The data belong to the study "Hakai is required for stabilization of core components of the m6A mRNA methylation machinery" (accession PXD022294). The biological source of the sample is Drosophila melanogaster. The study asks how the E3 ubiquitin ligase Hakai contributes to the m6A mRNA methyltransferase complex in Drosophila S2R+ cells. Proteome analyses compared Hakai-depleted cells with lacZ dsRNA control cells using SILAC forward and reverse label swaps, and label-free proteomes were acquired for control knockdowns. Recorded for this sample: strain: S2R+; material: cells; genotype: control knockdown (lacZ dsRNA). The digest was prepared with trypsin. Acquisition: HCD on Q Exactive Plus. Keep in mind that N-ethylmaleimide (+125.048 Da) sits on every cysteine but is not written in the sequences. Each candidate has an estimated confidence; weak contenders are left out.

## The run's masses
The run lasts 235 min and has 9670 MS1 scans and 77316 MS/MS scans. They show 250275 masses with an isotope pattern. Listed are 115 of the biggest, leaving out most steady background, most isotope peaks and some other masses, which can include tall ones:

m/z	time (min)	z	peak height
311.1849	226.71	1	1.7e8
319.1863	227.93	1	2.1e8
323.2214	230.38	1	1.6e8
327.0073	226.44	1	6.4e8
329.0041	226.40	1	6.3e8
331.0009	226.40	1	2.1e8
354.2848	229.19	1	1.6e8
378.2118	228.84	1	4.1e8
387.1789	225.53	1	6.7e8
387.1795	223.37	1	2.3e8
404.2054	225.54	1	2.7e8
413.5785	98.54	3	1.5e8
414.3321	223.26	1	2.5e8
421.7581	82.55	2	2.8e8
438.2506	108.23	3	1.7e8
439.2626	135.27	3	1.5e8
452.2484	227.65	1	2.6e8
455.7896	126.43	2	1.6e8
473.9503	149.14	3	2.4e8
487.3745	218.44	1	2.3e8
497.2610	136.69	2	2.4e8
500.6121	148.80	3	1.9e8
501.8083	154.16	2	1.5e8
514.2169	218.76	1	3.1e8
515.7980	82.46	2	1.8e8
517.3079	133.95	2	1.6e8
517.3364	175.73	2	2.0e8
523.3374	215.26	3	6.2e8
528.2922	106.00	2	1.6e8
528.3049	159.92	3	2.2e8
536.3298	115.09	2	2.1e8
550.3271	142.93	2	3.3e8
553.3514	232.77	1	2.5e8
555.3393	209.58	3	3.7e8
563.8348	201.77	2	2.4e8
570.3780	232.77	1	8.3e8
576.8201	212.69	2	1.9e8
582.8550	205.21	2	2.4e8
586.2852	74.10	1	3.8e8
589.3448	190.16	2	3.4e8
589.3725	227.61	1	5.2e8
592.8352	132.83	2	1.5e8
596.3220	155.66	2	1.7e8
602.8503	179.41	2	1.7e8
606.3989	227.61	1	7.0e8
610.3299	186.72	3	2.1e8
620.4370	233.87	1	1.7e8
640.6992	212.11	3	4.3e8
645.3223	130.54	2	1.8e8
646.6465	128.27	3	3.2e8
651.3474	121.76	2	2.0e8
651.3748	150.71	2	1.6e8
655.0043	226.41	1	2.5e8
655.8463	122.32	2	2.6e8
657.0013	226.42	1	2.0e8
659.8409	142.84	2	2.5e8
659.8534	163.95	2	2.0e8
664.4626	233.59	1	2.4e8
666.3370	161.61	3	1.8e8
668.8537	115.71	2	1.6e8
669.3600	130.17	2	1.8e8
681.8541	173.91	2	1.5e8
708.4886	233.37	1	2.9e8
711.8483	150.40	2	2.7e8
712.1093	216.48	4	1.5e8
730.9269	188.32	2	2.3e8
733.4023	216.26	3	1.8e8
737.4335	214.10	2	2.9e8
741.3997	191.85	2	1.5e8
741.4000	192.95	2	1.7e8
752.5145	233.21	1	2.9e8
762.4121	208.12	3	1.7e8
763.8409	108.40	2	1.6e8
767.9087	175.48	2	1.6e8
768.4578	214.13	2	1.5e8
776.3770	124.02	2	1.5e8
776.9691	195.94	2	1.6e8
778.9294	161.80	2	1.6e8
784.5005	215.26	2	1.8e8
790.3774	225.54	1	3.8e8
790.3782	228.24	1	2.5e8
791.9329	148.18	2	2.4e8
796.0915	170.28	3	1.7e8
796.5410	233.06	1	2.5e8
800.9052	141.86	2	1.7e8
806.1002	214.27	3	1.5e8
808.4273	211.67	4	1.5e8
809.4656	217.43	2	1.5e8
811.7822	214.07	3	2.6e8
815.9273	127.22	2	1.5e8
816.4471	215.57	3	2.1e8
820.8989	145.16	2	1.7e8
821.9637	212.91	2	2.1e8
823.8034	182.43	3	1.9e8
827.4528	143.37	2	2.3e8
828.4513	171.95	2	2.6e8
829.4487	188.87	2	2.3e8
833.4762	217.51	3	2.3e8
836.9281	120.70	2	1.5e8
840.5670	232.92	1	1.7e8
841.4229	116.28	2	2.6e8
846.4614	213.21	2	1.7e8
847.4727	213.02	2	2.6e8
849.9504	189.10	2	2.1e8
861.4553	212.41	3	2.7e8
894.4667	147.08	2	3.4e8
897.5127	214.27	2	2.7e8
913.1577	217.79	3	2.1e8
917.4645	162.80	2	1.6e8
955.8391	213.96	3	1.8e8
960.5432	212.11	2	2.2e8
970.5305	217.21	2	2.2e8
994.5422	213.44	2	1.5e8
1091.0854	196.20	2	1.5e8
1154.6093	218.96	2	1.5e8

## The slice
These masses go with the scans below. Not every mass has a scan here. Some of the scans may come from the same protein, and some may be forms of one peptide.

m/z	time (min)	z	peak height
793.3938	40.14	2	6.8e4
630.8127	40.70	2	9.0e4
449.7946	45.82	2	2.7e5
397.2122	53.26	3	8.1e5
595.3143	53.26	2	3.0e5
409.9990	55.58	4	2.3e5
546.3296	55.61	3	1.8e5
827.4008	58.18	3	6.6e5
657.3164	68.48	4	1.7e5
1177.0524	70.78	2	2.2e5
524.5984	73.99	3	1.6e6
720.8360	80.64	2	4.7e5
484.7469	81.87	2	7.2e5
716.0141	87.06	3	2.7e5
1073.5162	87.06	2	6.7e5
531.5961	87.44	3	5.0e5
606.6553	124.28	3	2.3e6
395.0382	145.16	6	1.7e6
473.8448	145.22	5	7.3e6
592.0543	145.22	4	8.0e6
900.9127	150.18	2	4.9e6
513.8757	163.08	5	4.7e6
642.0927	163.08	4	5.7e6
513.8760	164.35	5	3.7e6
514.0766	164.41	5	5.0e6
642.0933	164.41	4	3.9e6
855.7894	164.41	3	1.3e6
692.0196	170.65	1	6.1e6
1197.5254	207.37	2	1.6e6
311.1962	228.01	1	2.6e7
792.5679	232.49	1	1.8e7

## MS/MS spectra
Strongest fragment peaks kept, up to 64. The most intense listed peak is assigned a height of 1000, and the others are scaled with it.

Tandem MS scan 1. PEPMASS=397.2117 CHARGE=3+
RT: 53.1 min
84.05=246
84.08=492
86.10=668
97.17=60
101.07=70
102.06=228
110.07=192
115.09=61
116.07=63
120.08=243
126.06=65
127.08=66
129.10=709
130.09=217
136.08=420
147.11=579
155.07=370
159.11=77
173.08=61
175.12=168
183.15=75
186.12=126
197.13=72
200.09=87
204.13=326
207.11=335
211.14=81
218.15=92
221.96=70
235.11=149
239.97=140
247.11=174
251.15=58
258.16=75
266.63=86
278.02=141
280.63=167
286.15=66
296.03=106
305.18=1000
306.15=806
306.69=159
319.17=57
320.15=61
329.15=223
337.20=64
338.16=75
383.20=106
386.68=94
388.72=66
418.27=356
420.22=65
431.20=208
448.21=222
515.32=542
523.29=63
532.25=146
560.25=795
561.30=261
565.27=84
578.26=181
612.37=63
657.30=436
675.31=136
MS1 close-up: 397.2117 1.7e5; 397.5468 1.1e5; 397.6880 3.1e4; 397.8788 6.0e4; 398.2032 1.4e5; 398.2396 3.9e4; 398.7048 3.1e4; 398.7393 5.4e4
Rank 1: EYREPPITGK
Chance of being right: 99%
Ion assignments: y1 147.11; y2 204.13; y3 305.18; y4 418.27; y5 515.32; y5++ 258.16; y6 612.37; y6++ 306.69; b4 578.26; b5 675.31; b5++ 338.16; b6++ 386.68; y1-H2O 129.10; y1-NH3 130.09; y2-H2O 186.12; b3-H2O 431.20; b4-H2O 560.25; b4-H2O++ 280.63; b5-H2O 657.30; b5-H2O++ 329.15; a1 102.06; internal PI-CO 183.15; internal PI 211.14; internal RE 286.15; internal REP 383.20; Imm-E-H2O 84.05; Imm-K-NH3 84.08; Imm-L/I 86.10; Imm-Y 136.08

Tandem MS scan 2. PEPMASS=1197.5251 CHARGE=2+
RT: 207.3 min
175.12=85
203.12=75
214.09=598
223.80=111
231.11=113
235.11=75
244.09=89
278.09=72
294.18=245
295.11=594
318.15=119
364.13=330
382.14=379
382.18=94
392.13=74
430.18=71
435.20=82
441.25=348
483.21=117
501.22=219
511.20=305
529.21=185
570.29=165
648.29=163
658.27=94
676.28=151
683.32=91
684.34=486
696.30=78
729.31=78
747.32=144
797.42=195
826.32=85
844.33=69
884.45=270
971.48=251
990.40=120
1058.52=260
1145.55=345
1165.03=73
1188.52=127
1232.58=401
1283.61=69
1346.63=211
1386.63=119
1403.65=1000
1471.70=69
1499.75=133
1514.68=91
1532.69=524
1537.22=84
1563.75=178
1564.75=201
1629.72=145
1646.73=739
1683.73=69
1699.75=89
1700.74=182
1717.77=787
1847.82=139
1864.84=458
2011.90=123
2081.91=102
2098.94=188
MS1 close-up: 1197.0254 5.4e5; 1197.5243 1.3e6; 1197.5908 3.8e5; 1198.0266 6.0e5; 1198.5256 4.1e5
Rank 1: FM[Oxidation]SFFANEGNSSSSSLNEFFK isolated at M+1
Chance of being right: 99%
Ion assignments: y2 294.18; y3 441.25; y4 570.29; y5 684.34; y6 797.42; y7 884.45; y8 971.48; y9 1058.52; y10 1145.55; y11 1232.58; y12 1346.63; y13 1403.65; y14 1532.69; y15 1646.73; y16 1717.77; y17 1864.84; y18 2011.90; y19 2098.94; b2 295.11; b3 382.14; b4 529.21; b5 676.28; b6 747.32; b8 990.40; y13-NH3 1386.63; y14-H2O 1514.68; y15-NH3 1629.72; y16-H2O 1699.75; y16-NH3 1700.74; y17-NH3 1847.82; y19-NH3 2081.91; b2-CH4SO 231.11; b3-CH4SO 318.15; b3-H2O 364.13; b4-H2O 511.20; b5-H2O 658.27; b6-CH4SO 683.32; b6-H2O 729.31; b7-NH3 844.33; a4 501.22; a5 648.29; precursor-CH4SO++ 1165.03; precursor-NH3++ 1188.52; internal SF 235.11; internal NE 244.09; internal SFF 382.18

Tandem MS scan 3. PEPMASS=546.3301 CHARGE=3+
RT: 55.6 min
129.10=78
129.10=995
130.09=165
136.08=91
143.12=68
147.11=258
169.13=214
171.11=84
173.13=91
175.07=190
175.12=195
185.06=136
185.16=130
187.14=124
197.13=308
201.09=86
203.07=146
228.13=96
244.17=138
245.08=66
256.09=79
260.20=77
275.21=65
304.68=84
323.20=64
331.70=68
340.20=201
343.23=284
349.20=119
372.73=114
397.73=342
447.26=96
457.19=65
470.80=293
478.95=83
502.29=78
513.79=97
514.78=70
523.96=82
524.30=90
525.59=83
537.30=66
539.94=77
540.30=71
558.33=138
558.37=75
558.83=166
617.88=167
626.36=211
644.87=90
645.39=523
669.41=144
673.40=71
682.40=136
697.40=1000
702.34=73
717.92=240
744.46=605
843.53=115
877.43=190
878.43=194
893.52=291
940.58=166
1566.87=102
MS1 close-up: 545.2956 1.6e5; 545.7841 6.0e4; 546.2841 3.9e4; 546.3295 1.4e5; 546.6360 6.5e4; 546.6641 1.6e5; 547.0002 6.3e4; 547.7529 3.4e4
Rank 1: AVRPTTAPVVSSKPVK
Chance of being right: 99%
Ion assignments: y1 147.11; y3 343.23; y5 558.37; y6 645.39; y6++ 323.20; y7 744.46; y7++ 372.73; y8 843.53; y9 940.58; y9++ 470.80; b2 171.11; b6 626.36; b7 697.40; b7++ 349.20; b8++ 397.73; b9 893.52; b9++ 447.26; y1-H2O 129.10; y1-NH3 130.09; b6-H2O++ 304.68; b7-H2O++ 340.20; a2 143.12; a7 669.41; internal PV-CO 169.13; internal SS 175.07; internal PV 197.13

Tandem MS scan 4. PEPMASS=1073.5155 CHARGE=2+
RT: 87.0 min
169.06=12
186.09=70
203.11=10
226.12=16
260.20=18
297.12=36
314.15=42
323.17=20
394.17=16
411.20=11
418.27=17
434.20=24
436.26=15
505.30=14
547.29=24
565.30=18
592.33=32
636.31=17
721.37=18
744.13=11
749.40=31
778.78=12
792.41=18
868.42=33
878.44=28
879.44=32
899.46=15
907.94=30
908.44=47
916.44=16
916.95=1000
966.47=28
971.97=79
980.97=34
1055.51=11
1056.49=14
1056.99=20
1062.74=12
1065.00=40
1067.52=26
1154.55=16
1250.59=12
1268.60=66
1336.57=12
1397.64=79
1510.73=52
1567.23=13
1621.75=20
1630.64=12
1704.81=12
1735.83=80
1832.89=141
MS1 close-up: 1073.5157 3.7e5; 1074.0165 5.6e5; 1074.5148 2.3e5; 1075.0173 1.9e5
Rank 1: GQQPPQLENSTSSAESSSALK
Chance of being right: 99%
Ion assignments: y2 260.20; y4 418.27; y5 505.30; y6 592.33; y7 721.37; y8 792.41; y9 879.44; y10 966.47; y11 1067.52; y12 1154.55; y13 1268.60; y14 1397.64; y15 1510.73; y17 1735.83; y17++ 868.42; y18 1832.89; y18++ 916.95; y19++ 980.97; b2 186.09; b3 314.15; b4 411.20; b6 636.31; b7 749.40; b8 878.44; y16-NH3 1621.75; y18-H2O++ 907.94; y18-NH3++ 908.44; y19-H2O++ 971.97; b2-NH3 169.06; b3-NH3 297.12; b4-NH3 394.17; precursor-NH3++ 1065.00; internal QP 226.12; internal QPP 323.17; internal PPQL 436.26; internal PPQLE 565.30

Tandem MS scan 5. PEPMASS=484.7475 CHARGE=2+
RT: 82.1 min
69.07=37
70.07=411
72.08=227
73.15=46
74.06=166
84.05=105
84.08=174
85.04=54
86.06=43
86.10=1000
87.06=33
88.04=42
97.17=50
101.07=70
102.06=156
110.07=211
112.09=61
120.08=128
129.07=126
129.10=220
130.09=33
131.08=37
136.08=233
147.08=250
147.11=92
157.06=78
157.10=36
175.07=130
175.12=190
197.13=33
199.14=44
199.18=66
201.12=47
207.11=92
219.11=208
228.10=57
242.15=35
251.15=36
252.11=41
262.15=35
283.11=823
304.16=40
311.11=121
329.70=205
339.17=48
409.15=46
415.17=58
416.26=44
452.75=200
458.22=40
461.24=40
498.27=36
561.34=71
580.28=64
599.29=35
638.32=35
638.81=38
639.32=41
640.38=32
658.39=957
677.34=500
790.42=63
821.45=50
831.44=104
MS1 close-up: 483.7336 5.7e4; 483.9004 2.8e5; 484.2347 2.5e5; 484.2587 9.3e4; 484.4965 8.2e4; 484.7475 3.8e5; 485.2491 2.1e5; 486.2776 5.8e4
Rank 1: M[Oxidation]YPSLVSR
Chance of being right: 99%
Ion assignments: y1 175.12; y2 262.15; y5 561.34; y6 658.39; y6++ 329.70; y7 821.45; b2 311.11; y6-H2O 640.38; a2 283.11; precursor-CH4SO++ 452.75; internal SL 201.12; Imm-P 70.07; Imm-V 72.08; Imm-L/I 86.10; Imm-R-NH3 112.09; Imm-Y 136.08

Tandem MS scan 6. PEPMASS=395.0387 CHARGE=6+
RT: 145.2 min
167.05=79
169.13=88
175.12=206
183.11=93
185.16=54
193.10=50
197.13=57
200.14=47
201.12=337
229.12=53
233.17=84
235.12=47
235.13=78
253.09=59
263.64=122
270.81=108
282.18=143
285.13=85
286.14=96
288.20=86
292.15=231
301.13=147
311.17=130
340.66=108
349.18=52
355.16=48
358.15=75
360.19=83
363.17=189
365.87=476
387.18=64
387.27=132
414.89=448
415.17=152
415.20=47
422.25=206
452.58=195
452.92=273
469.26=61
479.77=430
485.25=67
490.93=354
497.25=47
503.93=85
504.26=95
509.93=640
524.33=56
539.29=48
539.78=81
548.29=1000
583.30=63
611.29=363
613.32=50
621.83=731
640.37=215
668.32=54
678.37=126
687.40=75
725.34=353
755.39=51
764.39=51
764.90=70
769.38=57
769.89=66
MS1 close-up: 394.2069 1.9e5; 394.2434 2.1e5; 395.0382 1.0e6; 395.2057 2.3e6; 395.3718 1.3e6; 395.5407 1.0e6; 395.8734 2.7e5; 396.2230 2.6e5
Rank 1: GGYHPVNIGDLFHDRYHVIR
Chance of being right: 99%
Ion assignments: y1 175.12; y2 288.20; y3 387.27; y4 524.33; y5 687.40; y6++ 422.25; y7++ 479.77; y8++ 548.29; y8+++ 365.87; y9++ 621.83; y9+++ 414.89; y10++ 678.37; y10+++ 452.58; y11+++ 490.93; y12++ 764.39; y12+++ 509.93; b4 415.17; b6 611.29; b7 725.34; b7++ 363.17; y8-H2O++ 539.29; y8-NH3++ 539.78; y9-NH3++ 613.32; y12-H2O++ 755.39; a4 387.18; a6 583.30; internal PV-CO 169.13; internal PV 197.13; internal DL-CO 201.12; internal DL 229.12; internal HP 235.12; internal HD 253.09; internal FH 285.13; internal IGD 286.14; internal YH 301.13; internal PVN 311.17; internal GYH 358.15; internal YHPV 497.25; y10+++ isotope 452.92; y12++ isotope 764.90

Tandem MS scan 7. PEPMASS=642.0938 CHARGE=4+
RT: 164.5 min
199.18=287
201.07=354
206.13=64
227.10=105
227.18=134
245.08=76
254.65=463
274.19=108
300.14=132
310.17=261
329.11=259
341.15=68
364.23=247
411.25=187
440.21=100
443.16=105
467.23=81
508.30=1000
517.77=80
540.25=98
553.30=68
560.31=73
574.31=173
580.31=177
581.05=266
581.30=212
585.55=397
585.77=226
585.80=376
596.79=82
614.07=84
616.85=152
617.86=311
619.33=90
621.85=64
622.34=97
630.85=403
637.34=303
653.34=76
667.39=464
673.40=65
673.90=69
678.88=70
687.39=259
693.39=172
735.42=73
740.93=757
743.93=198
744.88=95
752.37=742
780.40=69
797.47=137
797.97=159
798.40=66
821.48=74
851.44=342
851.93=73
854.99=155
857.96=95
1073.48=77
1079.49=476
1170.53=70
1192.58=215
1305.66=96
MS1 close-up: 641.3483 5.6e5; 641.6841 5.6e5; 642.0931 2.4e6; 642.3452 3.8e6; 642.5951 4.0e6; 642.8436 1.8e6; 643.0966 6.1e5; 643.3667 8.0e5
Rank 1: IIHTDIKPENVLLCVDEPHVR
Chance of being right: 99%
Ion assignments: y2 274.19; y3 411.25; y3++ 206.13; y4 508.30; y4++ 254.65; y5 637.34; y6 752.37; y7 851.44; y8 1079.49; y8++ 540.25; y9 1192.58; y9++ 596.79; y10 1305.66; y10++ 653.34; y19+++ 780.40; y19++++ 585.55; b2 227.18; b3 364.23; b5 580.31; b6 693.39; b7 821.48; b11++ 630.85; b12++ 687.39; b13++ 743.93; b14++ 857.96; y5-H2O 619.33; y5-H2O++ 310.17; b11-H2O++ 621.85; b11-NH3++ 622.34; b12-NH3++ 678.88; b13-NH3++ 735.42; a2 199.18; internal PE 227.10; internal DE 245.08; internal PEN 341.15; internal PENV 440.21; internal CVD 443.16; internal IHTD 467.23; internal PENVL 553.30; y19++++ isotope 585.80

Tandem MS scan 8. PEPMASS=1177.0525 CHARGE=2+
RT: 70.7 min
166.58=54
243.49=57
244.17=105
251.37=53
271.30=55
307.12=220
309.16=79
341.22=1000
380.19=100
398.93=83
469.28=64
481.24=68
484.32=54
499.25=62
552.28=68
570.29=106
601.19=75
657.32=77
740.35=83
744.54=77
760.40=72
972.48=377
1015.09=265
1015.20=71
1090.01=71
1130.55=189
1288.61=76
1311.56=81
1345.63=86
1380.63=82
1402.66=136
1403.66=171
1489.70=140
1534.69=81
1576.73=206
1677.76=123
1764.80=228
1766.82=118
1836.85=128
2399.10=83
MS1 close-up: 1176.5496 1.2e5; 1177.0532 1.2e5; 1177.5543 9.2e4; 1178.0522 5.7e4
Rank 1: ATATATASTSSGGSAGTPDQYQPPK isolated at M+1
Chance of being right: 99%
Ion assignments: y2 244.17; y3 341.22; y4 469.28; y6 760.40; y8 972.48; y10 1130.55; y12 1288.61; y13 1345.63; y14 1402.66; y15 1489.70; y16 1576.73; y17 1677.76; y18 1764.80; b17 1380.63; b6-H2O 499.25; b7-H2O 570.29; b8-H2O 657.32; y14 isotope 1403.66

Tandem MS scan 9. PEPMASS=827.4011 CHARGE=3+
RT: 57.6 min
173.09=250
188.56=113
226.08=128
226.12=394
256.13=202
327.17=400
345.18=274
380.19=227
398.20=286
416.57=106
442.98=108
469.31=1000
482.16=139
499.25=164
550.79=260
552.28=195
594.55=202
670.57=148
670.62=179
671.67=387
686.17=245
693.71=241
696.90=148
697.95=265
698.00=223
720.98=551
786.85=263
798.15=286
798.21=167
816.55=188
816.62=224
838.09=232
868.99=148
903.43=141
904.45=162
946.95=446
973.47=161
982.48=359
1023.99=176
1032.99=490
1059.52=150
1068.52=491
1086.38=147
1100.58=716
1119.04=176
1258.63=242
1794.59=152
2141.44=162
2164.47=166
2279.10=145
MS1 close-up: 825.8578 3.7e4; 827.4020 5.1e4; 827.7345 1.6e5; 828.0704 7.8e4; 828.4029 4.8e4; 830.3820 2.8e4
Rank 1: ATATATASTSSGGSAGTPDQYQPPKK
Chance of being right: 90%
Ion assignments: y4 469.31; y9 1100.58; y9++ 550.79; y11 1258.63; y18++ 903.43; y19++ 946.95; y20++ 982.48; y21++ 1032.99; y22++ 1068.52; y23++ 1119.04; b2 173.09; b4 345.18; y20-H2O++ 973.47; y21-H2O++ 1023.99; y22-H2O++ 1059.52; b3-H2O 226.12; b4-H2O 327.17; b5-H2O 398.20; b6-H2O 499.25; internal GTP 256.13

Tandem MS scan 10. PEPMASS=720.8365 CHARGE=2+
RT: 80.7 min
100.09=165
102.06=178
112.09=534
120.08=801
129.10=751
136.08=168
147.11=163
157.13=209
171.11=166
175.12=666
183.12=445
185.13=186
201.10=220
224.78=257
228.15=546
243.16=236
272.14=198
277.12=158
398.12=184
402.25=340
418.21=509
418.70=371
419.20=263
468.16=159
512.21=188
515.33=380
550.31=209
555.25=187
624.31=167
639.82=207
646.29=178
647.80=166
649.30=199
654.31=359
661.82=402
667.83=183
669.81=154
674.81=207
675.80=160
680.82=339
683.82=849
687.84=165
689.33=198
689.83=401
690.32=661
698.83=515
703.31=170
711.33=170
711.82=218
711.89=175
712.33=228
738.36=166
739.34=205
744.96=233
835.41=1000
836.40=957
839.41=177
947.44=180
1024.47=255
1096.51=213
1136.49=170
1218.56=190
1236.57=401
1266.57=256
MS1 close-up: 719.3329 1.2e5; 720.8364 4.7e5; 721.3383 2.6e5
Rank 1: unassigned

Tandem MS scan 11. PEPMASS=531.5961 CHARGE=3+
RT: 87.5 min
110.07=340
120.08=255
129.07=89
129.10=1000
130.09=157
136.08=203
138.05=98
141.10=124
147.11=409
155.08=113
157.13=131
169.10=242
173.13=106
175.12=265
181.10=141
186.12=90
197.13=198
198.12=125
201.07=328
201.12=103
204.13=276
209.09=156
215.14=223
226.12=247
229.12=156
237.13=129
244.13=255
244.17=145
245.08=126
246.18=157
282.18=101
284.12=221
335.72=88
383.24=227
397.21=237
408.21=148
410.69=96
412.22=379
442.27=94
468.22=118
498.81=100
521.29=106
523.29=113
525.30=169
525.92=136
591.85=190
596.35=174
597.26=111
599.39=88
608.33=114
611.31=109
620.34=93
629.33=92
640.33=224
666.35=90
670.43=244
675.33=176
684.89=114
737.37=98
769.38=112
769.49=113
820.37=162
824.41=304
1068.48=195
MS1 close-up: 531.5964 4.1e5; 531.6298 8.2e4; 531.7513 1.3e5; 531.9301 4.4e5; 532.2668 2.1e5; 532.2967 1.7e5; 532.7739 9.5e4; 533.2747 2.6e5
Rank 1: KDPALDECNVHVK
Chance of being right: 99%
Ion assignments: y1 147.11; y2 246.18; y3 383.24; y5 596.35; y6 824.41; y8 1068.48; y11++ 675.33; b2 244.13; b4 412.22; b5 525.30; b6 640.33; b7 769.38; y1-H2O 129.10; y1-NH3 130.09; y7-H2O++ 468.22; b2-H2O 226.12; b10-NH3++ 597.26; precursor-NH3+++ 525.92; internal PAL 282.18; internal DPA 284.12; internal DPAL 397.21; Imm-H 110.07
Another precursor seems to contribute: EIRTELDESISSSK, 3+, precursor 531.94. Ions: y4 408.21; y5 521.29; y6 608.33; b5 629.33; y7 737.37

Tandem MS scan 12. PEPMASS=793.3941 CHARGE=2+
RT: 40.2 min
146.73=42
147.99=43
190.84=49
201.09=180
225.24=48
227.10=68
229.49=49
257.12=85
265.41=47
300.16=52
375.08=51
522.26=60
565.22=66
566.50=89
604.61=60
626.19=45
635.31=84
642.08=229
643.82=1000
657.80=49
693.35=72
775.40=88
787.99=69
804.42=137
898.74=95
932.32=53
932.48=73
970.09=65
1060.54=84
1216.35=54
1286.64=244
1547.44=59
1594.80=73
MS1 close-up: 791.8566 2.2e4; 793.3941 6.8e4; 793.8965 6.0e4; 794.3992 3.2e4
Rank 1: EAVPEQQSSQVQQK
Chance of being right: 90%
Ion assignments: y7 804.42; y8 932.48; y9 1060.54; y11 1286.64; y11++ 643.82; y12++ 693.35; b2 201.09; b3 300.16; y9-NH3++ 522.26; y11-NH3++ 635.31; internal PE 227.10; internal QQ 257.12

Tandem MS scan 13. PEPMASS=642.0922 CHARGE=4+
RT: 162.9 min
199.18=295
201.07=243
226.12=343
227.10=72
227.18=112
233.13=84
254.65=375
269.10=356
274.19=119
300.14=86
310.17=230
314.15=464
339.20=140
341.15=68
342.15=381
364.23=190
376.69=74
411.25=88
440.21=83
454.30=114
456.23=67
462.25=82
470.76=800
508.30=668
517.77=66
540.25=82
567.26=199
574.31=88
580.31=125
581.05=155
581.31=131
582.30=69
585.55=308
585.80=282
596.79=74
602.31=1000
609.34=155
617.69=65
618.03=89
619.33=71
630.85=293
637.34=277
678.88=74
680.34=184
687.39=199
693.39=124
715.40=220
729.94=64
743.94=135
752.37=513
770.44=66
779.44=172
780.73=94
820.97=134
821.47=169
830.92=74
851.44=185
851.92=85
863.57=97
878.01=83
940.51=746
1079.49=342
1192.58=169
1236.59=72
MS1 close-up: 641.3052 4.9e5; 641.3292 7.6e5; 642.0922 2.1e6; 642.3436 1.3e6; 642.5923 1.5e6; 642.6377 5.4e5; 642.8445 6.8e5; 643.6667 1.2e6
Same precursor as scan 7, but 2 min earlier. Shared peaks include scan 7's y5, y6, y7, y8, y8++, y9, y9++ and y19++++.
Rank 1: IIHTDIKPENVLLCVDEPHVR
Chance of being right: 99%
Ion assignments: y2 274.19; y3 411.25; y4 508.30; y4++ 254.65; y5 637.34; y6 752.37; y6++ 376.69; y7 851.44; y8 1079.49; y8++ 540.25; y9 1192.58; y9++ 596.79; y14+++ 582.30; y19++++ 585.55; b2 227.18; b3 364.23; b5 580.31; b6 693.39; b11++ 630.85; b12++ 687.39; b13++ 743.94; y5-H2O 619.33; y5-H2O++ 310.17; b12-NH3++ 678.88; a2 199.18; internal PEN 341.15; internal PENV 440.21; y19++++ isotope 585.80

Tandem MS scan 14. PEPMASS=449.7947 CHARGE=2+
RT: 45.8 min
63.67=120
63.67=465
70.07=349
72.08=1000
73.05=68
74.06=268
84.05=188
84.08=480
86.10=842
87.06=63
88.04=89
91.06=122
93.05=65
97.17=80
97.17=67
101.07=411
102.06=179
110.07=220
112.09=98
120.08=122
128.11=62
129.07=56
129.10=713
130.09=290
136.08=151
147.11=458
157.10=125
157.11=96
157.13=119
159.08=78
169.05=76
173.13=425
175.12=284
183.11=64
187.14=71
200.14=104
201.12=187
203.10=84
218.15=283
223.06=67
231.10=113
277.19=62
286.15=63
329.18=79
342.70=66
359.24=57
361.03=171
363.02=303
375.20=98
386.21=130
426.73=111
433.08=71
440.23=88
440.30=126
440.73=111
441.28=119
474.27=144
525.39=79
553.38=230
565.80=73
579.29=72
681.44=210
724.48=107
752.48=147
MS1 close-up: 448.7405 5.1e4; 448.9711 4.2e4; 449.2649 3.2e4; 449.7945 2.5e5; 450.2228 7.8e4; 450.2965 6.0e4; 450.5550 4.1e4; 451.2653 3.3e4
Rank 1: RVLAIQAK
Chance of being right: 70%
Ion assignments: y1 147.11; y2 218.15; b4 440.30; b5 553.38; b5++ 277.19; b6 681.44; b7 752.48; y1-H2O 129.10; y1-NH3 130.09; y2-H2O 200.14; y2-NH3 201.12; y3-NH3 329.18; a5 525.39; a7 724.48; precursor-NH3++ 441.28; Imm-V 72.08; Imm-Q-NH3 84.05; Imm-K-NH3 84.08; Imm-L/I 86.10; Imm-Q 101.07; Imm-R-NH3 112.09

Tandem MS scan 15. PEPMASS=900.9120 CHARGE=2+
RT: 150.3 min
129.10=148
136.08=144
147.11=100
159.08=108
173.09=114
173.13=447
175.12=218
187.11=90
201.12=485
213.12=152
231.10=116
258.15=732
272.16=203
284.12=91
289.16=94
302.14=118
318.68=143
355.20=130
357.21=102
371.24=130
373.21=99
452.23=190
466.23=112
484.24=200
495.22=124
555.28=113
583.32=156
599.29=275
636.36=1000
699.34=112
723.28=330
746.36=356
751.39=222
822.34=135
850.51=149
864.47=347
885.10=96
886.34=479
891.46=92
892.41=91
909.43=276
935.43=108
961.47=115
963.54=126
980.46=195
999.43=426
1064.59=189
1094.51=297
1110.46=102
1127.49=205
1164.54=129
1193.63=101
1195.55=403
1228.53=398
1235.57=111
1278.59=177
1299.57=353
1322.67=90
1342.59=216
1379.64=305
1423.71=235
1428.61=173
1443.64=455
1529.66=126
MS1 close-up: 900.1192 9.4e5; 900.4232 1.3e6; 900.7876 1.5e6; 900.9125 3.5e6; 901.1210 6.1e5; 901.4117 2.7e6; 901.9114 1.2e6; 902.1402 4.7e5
Rank 1: SLATEATQLYCM[Oxidation]NSK
Chance of being right: 99%
Ion assignments: y1 147.11; y4 495.22; y5 723.28; y6 886.34; y7 999.43; y8 1127.49; y9 1228.53; y10 1299.57; y11 1428.61; y12 1529.66; b2 201.12; b3 272.16; b4 373.21; y1-H2O 129.10; y6-CH4SO 822.34; y7-CH4SO 935.43; y8-NH3 1110.46; y9-CH4SO 1164.54; y10-CH4SO 1235.57; b4-H2O 355.20; b5-H2O 484.24; b6-H2O 555.28; a2 173.13; internal ATE-H2O 284.12; internal ATE 302.14; Imm-Y 136.08
Another precursor seems to contribute: TGVVTM[Oxidation]TNAYFFYNR, 2+, precursor 900.42. Ions: b2 159.08; y1 175.12; b3 258.15; y2 289.16; b4 357.21; y3 452.23; y4 599.29; y5 746.36; y6 909.43; y7 980.46; y8 1094.51; y9 1195.55; y10 1342.59; y11 1443.64

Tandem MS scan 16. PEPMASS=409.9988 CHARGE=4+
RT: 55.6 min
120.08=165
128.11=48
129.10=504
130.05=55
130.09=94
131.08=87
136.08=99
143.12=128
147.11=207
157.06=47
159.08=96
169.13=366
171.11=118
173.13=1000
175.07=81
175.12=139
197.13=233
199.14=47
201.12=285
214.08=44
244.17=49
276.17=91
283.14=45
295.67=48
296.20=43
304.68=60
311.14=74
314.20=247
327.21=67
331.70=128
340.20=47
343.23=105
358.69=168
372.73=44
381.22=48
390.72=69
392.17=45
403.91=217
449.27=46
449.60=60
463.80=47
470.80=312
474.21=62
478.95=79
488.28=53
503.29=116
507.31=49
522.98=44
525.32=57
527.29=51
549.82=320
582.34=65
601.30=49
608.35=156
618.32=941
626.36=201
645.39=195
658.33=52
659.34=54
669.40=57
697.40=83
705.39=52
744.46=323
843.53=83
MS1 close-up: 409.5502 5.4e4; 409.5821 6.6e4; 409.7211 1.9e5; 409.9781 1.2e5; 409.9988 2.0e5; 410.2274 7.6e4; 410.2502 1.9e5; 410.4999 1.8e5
Same neutral mass as scan 3, in a different charge state and at about the same time. The peaks in common include scan 3's b7, y1, y3, y6, y7, y7++, y8 and y9++.
Rank 1: AVRPTTAPVVSSKPVK
Chance of being right: 99%
Ion assignments: y1 147.11; y3 343.23; y6 645.39; y7 744.46; y7++ 372.73; y8 843.53; y9++ 470.80; y9+++ 314.20; b2 171.11; b3 327.21; b5 525.32; b6 626.36; b7 697.40; y1-H2O 129.10; y1-NH3 130.09; b5-H2O 507.31; b6-H2O 608.35; b6-H2O++ 304.68; b7-H2O++ 340.20; b10-NH3++ 488.28; a2 143.12; a7 669.40; internal PVV 296.20

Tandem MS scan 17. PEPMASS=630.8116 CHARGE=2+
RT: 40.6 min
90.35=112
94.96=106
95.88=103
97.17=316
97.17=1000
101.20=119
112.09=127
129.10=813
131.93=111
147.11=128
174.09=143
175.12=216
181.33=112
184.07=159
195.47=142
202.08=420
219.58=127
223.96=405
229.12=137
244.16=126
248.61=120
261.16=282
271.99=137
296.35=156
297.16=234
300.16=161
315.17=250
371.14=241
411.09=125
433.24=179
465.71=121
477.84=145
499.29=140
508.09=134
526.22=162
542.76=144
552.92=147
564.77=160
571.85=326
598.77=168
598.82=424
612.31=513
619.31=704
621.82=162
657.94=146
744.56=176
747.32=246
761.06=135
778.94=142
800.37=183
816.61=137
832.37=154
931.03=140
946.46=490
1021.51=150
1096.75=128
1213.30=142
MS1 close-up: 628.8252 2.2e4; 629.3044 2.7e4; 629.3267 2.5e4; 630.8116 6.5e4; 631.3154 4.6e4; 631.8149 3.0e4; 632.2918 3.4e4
Rank 1: NSLNNVGETANK
Chance of being right: 99%
Ion assignments: y1 147.11; y2 261.16; y4 433.24; y6 619.31; y9 946.46; b2 202.08; b3 315.17; y1-H2O 129.10; b2-H2O 184.07; b3-H2O 297.16; b5-NH3 526.22; a2 174.09

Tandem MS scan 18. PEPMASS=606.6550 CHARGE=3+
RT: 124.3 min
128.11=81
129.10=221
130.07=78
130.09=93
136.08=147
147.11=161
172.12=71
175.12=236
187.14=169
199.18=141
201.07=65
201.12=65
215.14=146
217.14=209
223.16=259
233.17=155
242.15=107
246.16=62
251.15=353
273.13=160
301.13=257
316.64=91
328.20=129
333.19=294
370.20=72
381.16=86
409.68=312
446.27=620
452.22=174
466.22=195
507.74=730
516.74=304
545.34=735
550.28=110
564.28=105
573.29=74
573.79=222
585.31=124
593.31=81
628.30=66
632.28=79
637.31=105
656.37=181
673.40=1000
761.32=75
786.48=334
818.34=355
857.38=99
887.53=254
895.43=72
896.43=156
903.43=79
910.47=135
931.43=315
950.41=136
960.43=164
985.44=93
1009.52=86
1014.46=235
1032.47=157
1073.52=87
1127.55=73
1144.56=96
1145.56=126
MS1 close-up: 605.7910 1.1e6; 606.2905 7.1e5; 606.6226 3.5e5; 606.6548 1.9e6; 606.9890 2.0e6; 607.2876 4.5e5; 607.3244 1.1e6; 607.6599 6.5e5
Rank 1: HLHEDEGLTLQVLSAR
Chance of being right: 99%
Ion assignments: y1 175.12; y2 246.16; y3 333.19; y4 446.27; y5 545.34; y6 673.40; y7 786.48; y8 887.53; b2 251.15; b5 632.28; b5++ 316.64; b6 761.32; b6++ 381.16; b7 818.34; b7++ 409.68; b8 931.43; b8++ 466.22; b9 1032.47; b9++ 516.74; b10 1145.56; b10++ 573.29; b11++ 637.31; y6-NH3 656.37; y6-H2O++ 328.20; b3-H2O 370.20; b9-H2O 1014.46; b9-H2O++ 507.74; b10-H2O 1127.55; b10-H2O++ 564.28; b11-H2O++ 628.30; a2 223.16; a8 903.43; internal LT-CO 187.14; internal LS 201.12; internal LT 215.14; internal LQ 242.15

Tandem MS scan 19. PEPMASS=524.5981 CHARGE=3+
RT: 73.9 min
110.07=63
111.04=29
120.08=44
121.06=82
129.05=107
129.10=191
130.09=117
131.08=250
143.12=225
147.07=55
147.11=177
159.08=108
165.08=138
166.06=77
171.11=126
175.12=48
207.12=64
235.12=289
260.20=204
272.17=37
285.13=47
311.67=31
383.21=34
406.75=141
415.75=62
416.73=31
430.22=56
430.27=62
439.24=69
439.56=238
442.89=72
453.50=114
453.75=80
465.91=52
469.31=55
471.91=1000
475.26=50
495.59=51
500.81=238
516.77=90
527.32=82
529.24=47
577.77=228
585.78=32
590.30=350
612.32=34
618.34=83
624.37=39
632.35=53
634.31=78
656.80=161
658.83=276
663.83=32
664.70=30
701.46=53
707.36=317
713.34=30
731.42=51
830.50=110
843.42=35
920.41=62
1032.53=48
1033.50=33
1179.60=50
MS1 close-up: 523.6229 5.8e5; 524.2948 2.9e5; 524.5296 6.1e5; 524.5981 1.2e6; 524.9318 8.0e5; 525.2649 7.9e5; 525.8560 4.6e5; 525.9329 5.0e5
Rank 1: SAPHFAETARDEIK
Chance of being right: 99%
Ion assignments: y1 147.11; y2 260.20; y7++ 416.73; y9 1032.53; y9++ 516.77; y10 1179.60; y10++ 590.30; y11++ 658.83; y11+++ 439.56; y12++ 707.36; y12+++ 471.91; y13+++ 495.59; b2 159.08; b12++ 656.80; b13++ 713.34; y1-H2O 129.10; y1-NH3 130.09; a2 131.08; Imm-H 110.07; Imm-F 120.08

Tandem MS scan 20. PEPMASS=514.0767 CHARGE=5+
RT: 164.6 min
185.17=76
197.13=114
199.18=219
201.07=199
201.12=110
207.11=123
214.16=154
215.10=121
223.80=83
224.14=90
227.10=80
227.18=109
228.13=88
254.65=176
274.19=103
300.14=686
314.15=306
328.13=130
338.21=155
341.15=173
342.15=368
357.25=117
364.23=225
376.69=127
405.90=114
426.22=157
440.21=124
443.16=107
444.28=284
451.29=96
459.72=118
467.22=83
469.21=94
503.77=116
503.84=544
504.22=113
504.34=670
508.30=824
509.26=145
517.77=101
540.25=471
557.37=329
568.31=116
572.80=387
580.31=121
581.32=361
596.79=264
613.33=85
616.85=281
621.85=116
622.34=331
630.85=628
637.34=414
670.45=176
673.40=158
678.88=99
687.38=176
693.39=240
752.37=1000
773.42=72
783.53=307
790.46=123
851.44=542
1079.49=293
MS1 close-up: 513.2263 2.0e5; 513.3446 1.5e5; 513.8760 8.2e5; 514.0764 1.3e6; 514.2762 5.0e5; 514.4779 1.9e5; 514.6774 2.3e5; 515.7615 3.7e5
Rank 1: IIHTDIKPENVLLCVDEPHVR isolated at M+1
Chance of being right: 99%
Ion assignments: y2 274.19; y4 508.30; y4++ 254.65; y5 637.34; y6 752.37; y6++ 376.69; y7 851.44; y7++ 426.22; y8 1079.49; y8++ 540.25; y9++ 596.79; b2 227.18; b3 364.23; b5 580.31; b6 693.39; b10++ 581.32; b11++ 630.85; b4-H2O++ 224.14; b10-NH3++ 572.80; b11-H2O++ 621.85; b11-NH3++ 622.34; b12-NH3++ 678.88; a2 199.18; internal VD 215.10; internal PE 227.10; internal CV-CO 300.14; internal LC-CO 314.15; internal CV 328.13; internal PEN 341.15; internal LC 342.15; internal PENV 440.21; internal CVD 443.16; internal IHTD 467.22

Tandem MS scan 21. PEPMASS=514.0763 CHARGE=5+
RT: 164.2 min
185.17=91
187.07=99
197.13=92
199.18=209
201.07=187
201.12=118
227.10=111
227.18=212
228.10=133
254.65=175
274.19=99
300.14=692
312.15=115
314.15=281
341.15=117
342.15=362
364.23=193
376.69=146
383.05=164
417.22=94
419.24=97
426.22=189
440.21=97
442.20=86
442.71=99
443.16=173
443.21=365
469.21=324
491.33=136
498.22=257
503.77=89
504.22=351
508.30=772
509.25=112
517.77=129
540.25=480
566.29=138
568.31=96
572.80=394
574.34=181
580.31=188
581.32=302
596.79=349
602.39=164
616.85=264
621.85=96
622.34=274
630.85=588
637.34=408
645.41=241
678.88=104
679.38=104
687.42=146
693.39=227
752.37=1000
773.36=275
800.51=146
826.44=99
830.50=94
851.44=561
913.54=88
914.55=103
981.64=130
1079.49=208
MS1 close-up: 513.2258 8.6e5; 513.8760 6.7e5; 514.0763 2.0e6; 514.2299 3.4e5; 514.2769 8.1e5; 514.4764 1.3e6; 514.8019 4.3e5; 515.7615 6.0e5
Rank 1: IIHTDIKPENVLLCVDEPHVR isolated at M+1
Chance of being right: 99%
Ion assignments: y2 274.19; y4 508.30; y4++ 254.65; y5 637.34; y6 752.37; y6++ 376.69; y7 851.44; y7++ 426.22; y8 1079.49; y8++ 540.25; y9++ 596.79; b2 227.18; b3 364.23; b5 580.31; b6 693.39; b10++ 581.32; b11++ 630.85; b10-NH3++ 572.80; b11-H2O++ 621.85; b11-NH3++ 622.34; b12-NH3++ 678.88; a2 199.18; internal PE 227.10; internal LC-CO 314.15; internal PEN 341.15; internal LC 342.15; internal PENV 440.21; internal CVD 443.16

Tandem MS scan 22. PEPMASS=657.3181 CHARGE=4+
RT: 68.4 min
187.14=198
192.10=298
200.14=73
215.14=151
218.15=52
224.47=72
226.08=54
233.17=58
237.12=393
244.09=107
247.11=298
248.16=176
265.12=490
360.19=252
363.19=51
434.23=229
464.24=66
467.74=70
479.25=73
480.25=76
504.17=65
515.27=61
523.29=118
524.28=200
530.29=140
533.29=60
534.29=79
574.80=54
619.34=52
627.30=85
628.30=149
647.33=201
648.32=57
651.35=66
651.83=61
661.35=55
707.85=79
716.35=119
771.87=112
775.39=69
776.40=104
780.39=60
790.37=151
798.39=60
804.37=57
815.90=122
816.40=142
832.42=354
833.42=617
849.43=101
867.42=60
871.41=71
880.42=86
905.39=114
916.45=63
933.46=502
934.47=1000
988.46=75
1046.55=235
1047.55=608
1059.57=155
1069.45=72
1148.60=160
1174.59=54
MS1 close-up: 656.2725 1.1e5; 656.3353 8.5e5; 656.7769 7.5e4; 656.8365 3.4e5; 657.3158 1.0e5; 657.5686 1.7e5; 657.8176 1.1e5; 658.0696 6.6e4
Rank 1: KAPPEQSEEAQEQDPLTEGTDKAK
Chance of being right: 99%
Ion assignments: y2 218.15; y6 619.34; y8 849.43; y10 1059.57; y10++ 530.29; y11 1174.59; y12++ 651.83; y13++ 716.35; y14++ 780.39; y15++ 815.90; y16++ 880.42; y18++ 988.46; b2 200.14; b5 523.29; b6 651.35; b8 867.42; y14-NH3++ 771.87; y16-H2O++ 871.41; y15++ isotope 816.40
Another precursor seems to contribute: YTITGNQVGETK, 2+, precursor 655.83. Ions: y2 248.16; b2 265.12; y4 434.23; b4 479.25; y5 533.29; y6 661.35; y7 775.39; y8 832.42; y9 933.46; b9 934.47; y10 1046.55

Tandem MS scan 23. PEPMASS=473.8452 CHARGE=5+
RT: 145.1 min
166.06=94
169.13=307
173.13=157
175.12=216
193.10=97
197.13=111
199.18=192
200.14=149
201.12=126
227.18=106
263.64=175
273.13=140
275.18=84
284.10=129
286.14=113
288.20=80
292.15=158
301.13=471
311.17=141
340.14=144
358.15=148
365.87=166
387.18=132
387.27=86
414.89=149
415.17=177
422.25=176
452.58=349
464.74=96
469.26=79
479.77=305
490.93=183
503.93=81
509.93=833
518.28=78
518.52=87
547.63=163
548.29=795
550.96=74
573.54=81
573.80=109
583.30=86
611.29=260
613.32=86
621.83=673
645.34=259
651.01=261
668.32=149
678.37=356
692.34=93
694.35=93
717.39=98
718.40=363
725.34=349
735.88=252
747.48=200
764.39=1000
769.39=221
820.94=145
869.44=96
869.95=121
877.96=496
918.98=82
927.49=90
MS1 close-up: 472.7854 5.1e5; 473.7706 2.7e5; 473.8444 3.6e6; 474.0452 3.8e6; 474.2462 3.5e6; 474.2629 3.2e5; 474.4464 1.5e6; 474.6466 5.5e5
Same neutral mass as scan 6, at another charge and at about the same time. Shared peaks include that scan's y8+++, y9++, y9+++, y10++, y10+++, y11+++, y12++ and y12+++.
Rank 1: GGYHPVNIGDLFHDRYHVIR
Chance of being right: 99%
Ion assignments: y1 175.12; y2 288.20; y3 387.27; y6++ 422.25; y7++ 479.77; y8++ 548.29; y8+++ 365.87; y9++ 621.83; y9+++ 414.89; y10++ 678.37; y10+++ 452.58; y11++ 735.88; y11+++ 490.93; y12++ 764.39; y12+++ 509.93; y13++ 820.94; y13+++ 547.63; y14++ 877.96; y15++ 927.49; y16+++ 651.01; b4 415.17; b6 611.29; b7 725.34; y9-NH3++ 613.32; y14-NH3++ 869.44; y15-NH3++ 918.98; a4 387.18; a6 583.30; internal PV-CO 169.13; internal PV 197.13; internal YH-CO 273.13; internal IGD 286.14; internal YH 301.13; internal PVN 311.17; internal GYH 358.15; y14-NH3++ isotope 869.95

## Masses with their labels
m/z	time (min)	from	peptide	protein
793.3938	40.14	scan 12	EAVPEQQSSQVQQK	cup
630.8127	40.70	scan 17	NSLNNVGETANK	cup
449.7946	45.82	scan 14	RVLAIQAK (uncertain)	SRPK, if the peptide is right
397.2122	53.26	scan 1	EYREPPITGK	SRPK
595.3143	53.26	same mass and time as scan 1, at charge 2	EYREPPITGK	SRPK
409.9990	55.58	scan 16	AVRPTTAPVVSSKPVK	cup
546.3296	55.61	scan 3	AVRPTTAPVVSSKPVK	cup
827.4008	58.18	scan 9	ATATATASTSSGGSAGTPDQYQPPKK	SRPK
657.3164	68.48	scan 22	KAPPEQSEEAQEQDPLTEGTDKAK	SRPK
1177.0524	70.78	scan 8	ATATATASTSSGGSAGTPDQYQPPK isolated at M+1	SRPK
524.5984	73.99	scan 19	SAPHFAETARDEIK	SRPK
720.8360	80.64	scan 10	unknown	-
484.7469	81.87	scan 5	M[Oxidation]YPSLVSR	SRPK
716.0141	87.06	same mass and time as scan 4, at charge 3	GQQPPQLENSTSSAESSSALK	SRPK
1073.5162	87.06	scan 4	GQQPPQLENSTSSAESSSALK	SRPK
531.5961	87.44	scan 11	KDPALDECNVHVK	SRPK
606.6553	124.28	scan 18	HLHEDEGLTLQVLSAR	cup
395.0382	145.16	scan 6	GGYHPVNIGDLFHDRYHVIR	SRPK
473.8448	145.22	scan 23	GGYHPVNIGDLFHDRYHVIR	SRPK
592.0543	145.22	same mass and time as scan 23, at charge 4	GGYHPVNIGDLFHDRYHVIR	SRPK
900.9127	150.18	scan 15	SLATEATQLYCM[Oxidation]NSK	SRPK
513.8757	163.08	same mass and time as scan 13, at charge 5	IIHTDIKPENVLLCVDEPHVR	SRPK
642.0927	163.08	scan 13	IIHTDIKPENVLLCVDEPHVR	SRPK
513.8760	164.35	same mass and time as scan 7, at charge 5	IIHTDIKPENVLLCVDEPHVR	SRPK
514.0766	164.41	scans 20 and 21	IIHTDIKPENVLLCVDEPHVR isolated at M+1	SRPK
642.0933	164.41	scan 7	IIHTDIKPENVLLCVDEPHVR	SRPK
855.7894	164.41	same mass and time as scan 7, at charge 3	IIHTDIKPENVLLCVDEPHVR	SRPK
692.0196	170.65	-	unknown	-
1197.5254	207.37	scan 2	FM[Oxidation]SFFANEGNSSSSSLNEFFK isolated at M+1	cup
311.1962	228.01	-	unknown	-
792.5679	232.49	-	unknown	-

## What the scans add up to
- Scans 1, 4, 5, 6, 7, 8, 9, 11, 13, 15, 19, 20, 21, 22 and 23: 11 peptides of non-specific serine/threonine protein kinase (SRPK, A0A6M3Q7C8). These scans cover residues 84-109, 155-174, 203-216, 299-342, 346-355, 435-458, 474-494 and 592-604 of its 1009 residues. Scan 14 may belong here too.
- Scans 2, 3, 12, 16, 17 and 18: 5 peptides of Protein cup (cup, Q9VMA3). These scans cover residues 230-245, 279-292, 310-325, 715-735 and 771-782 of its 1117 residues.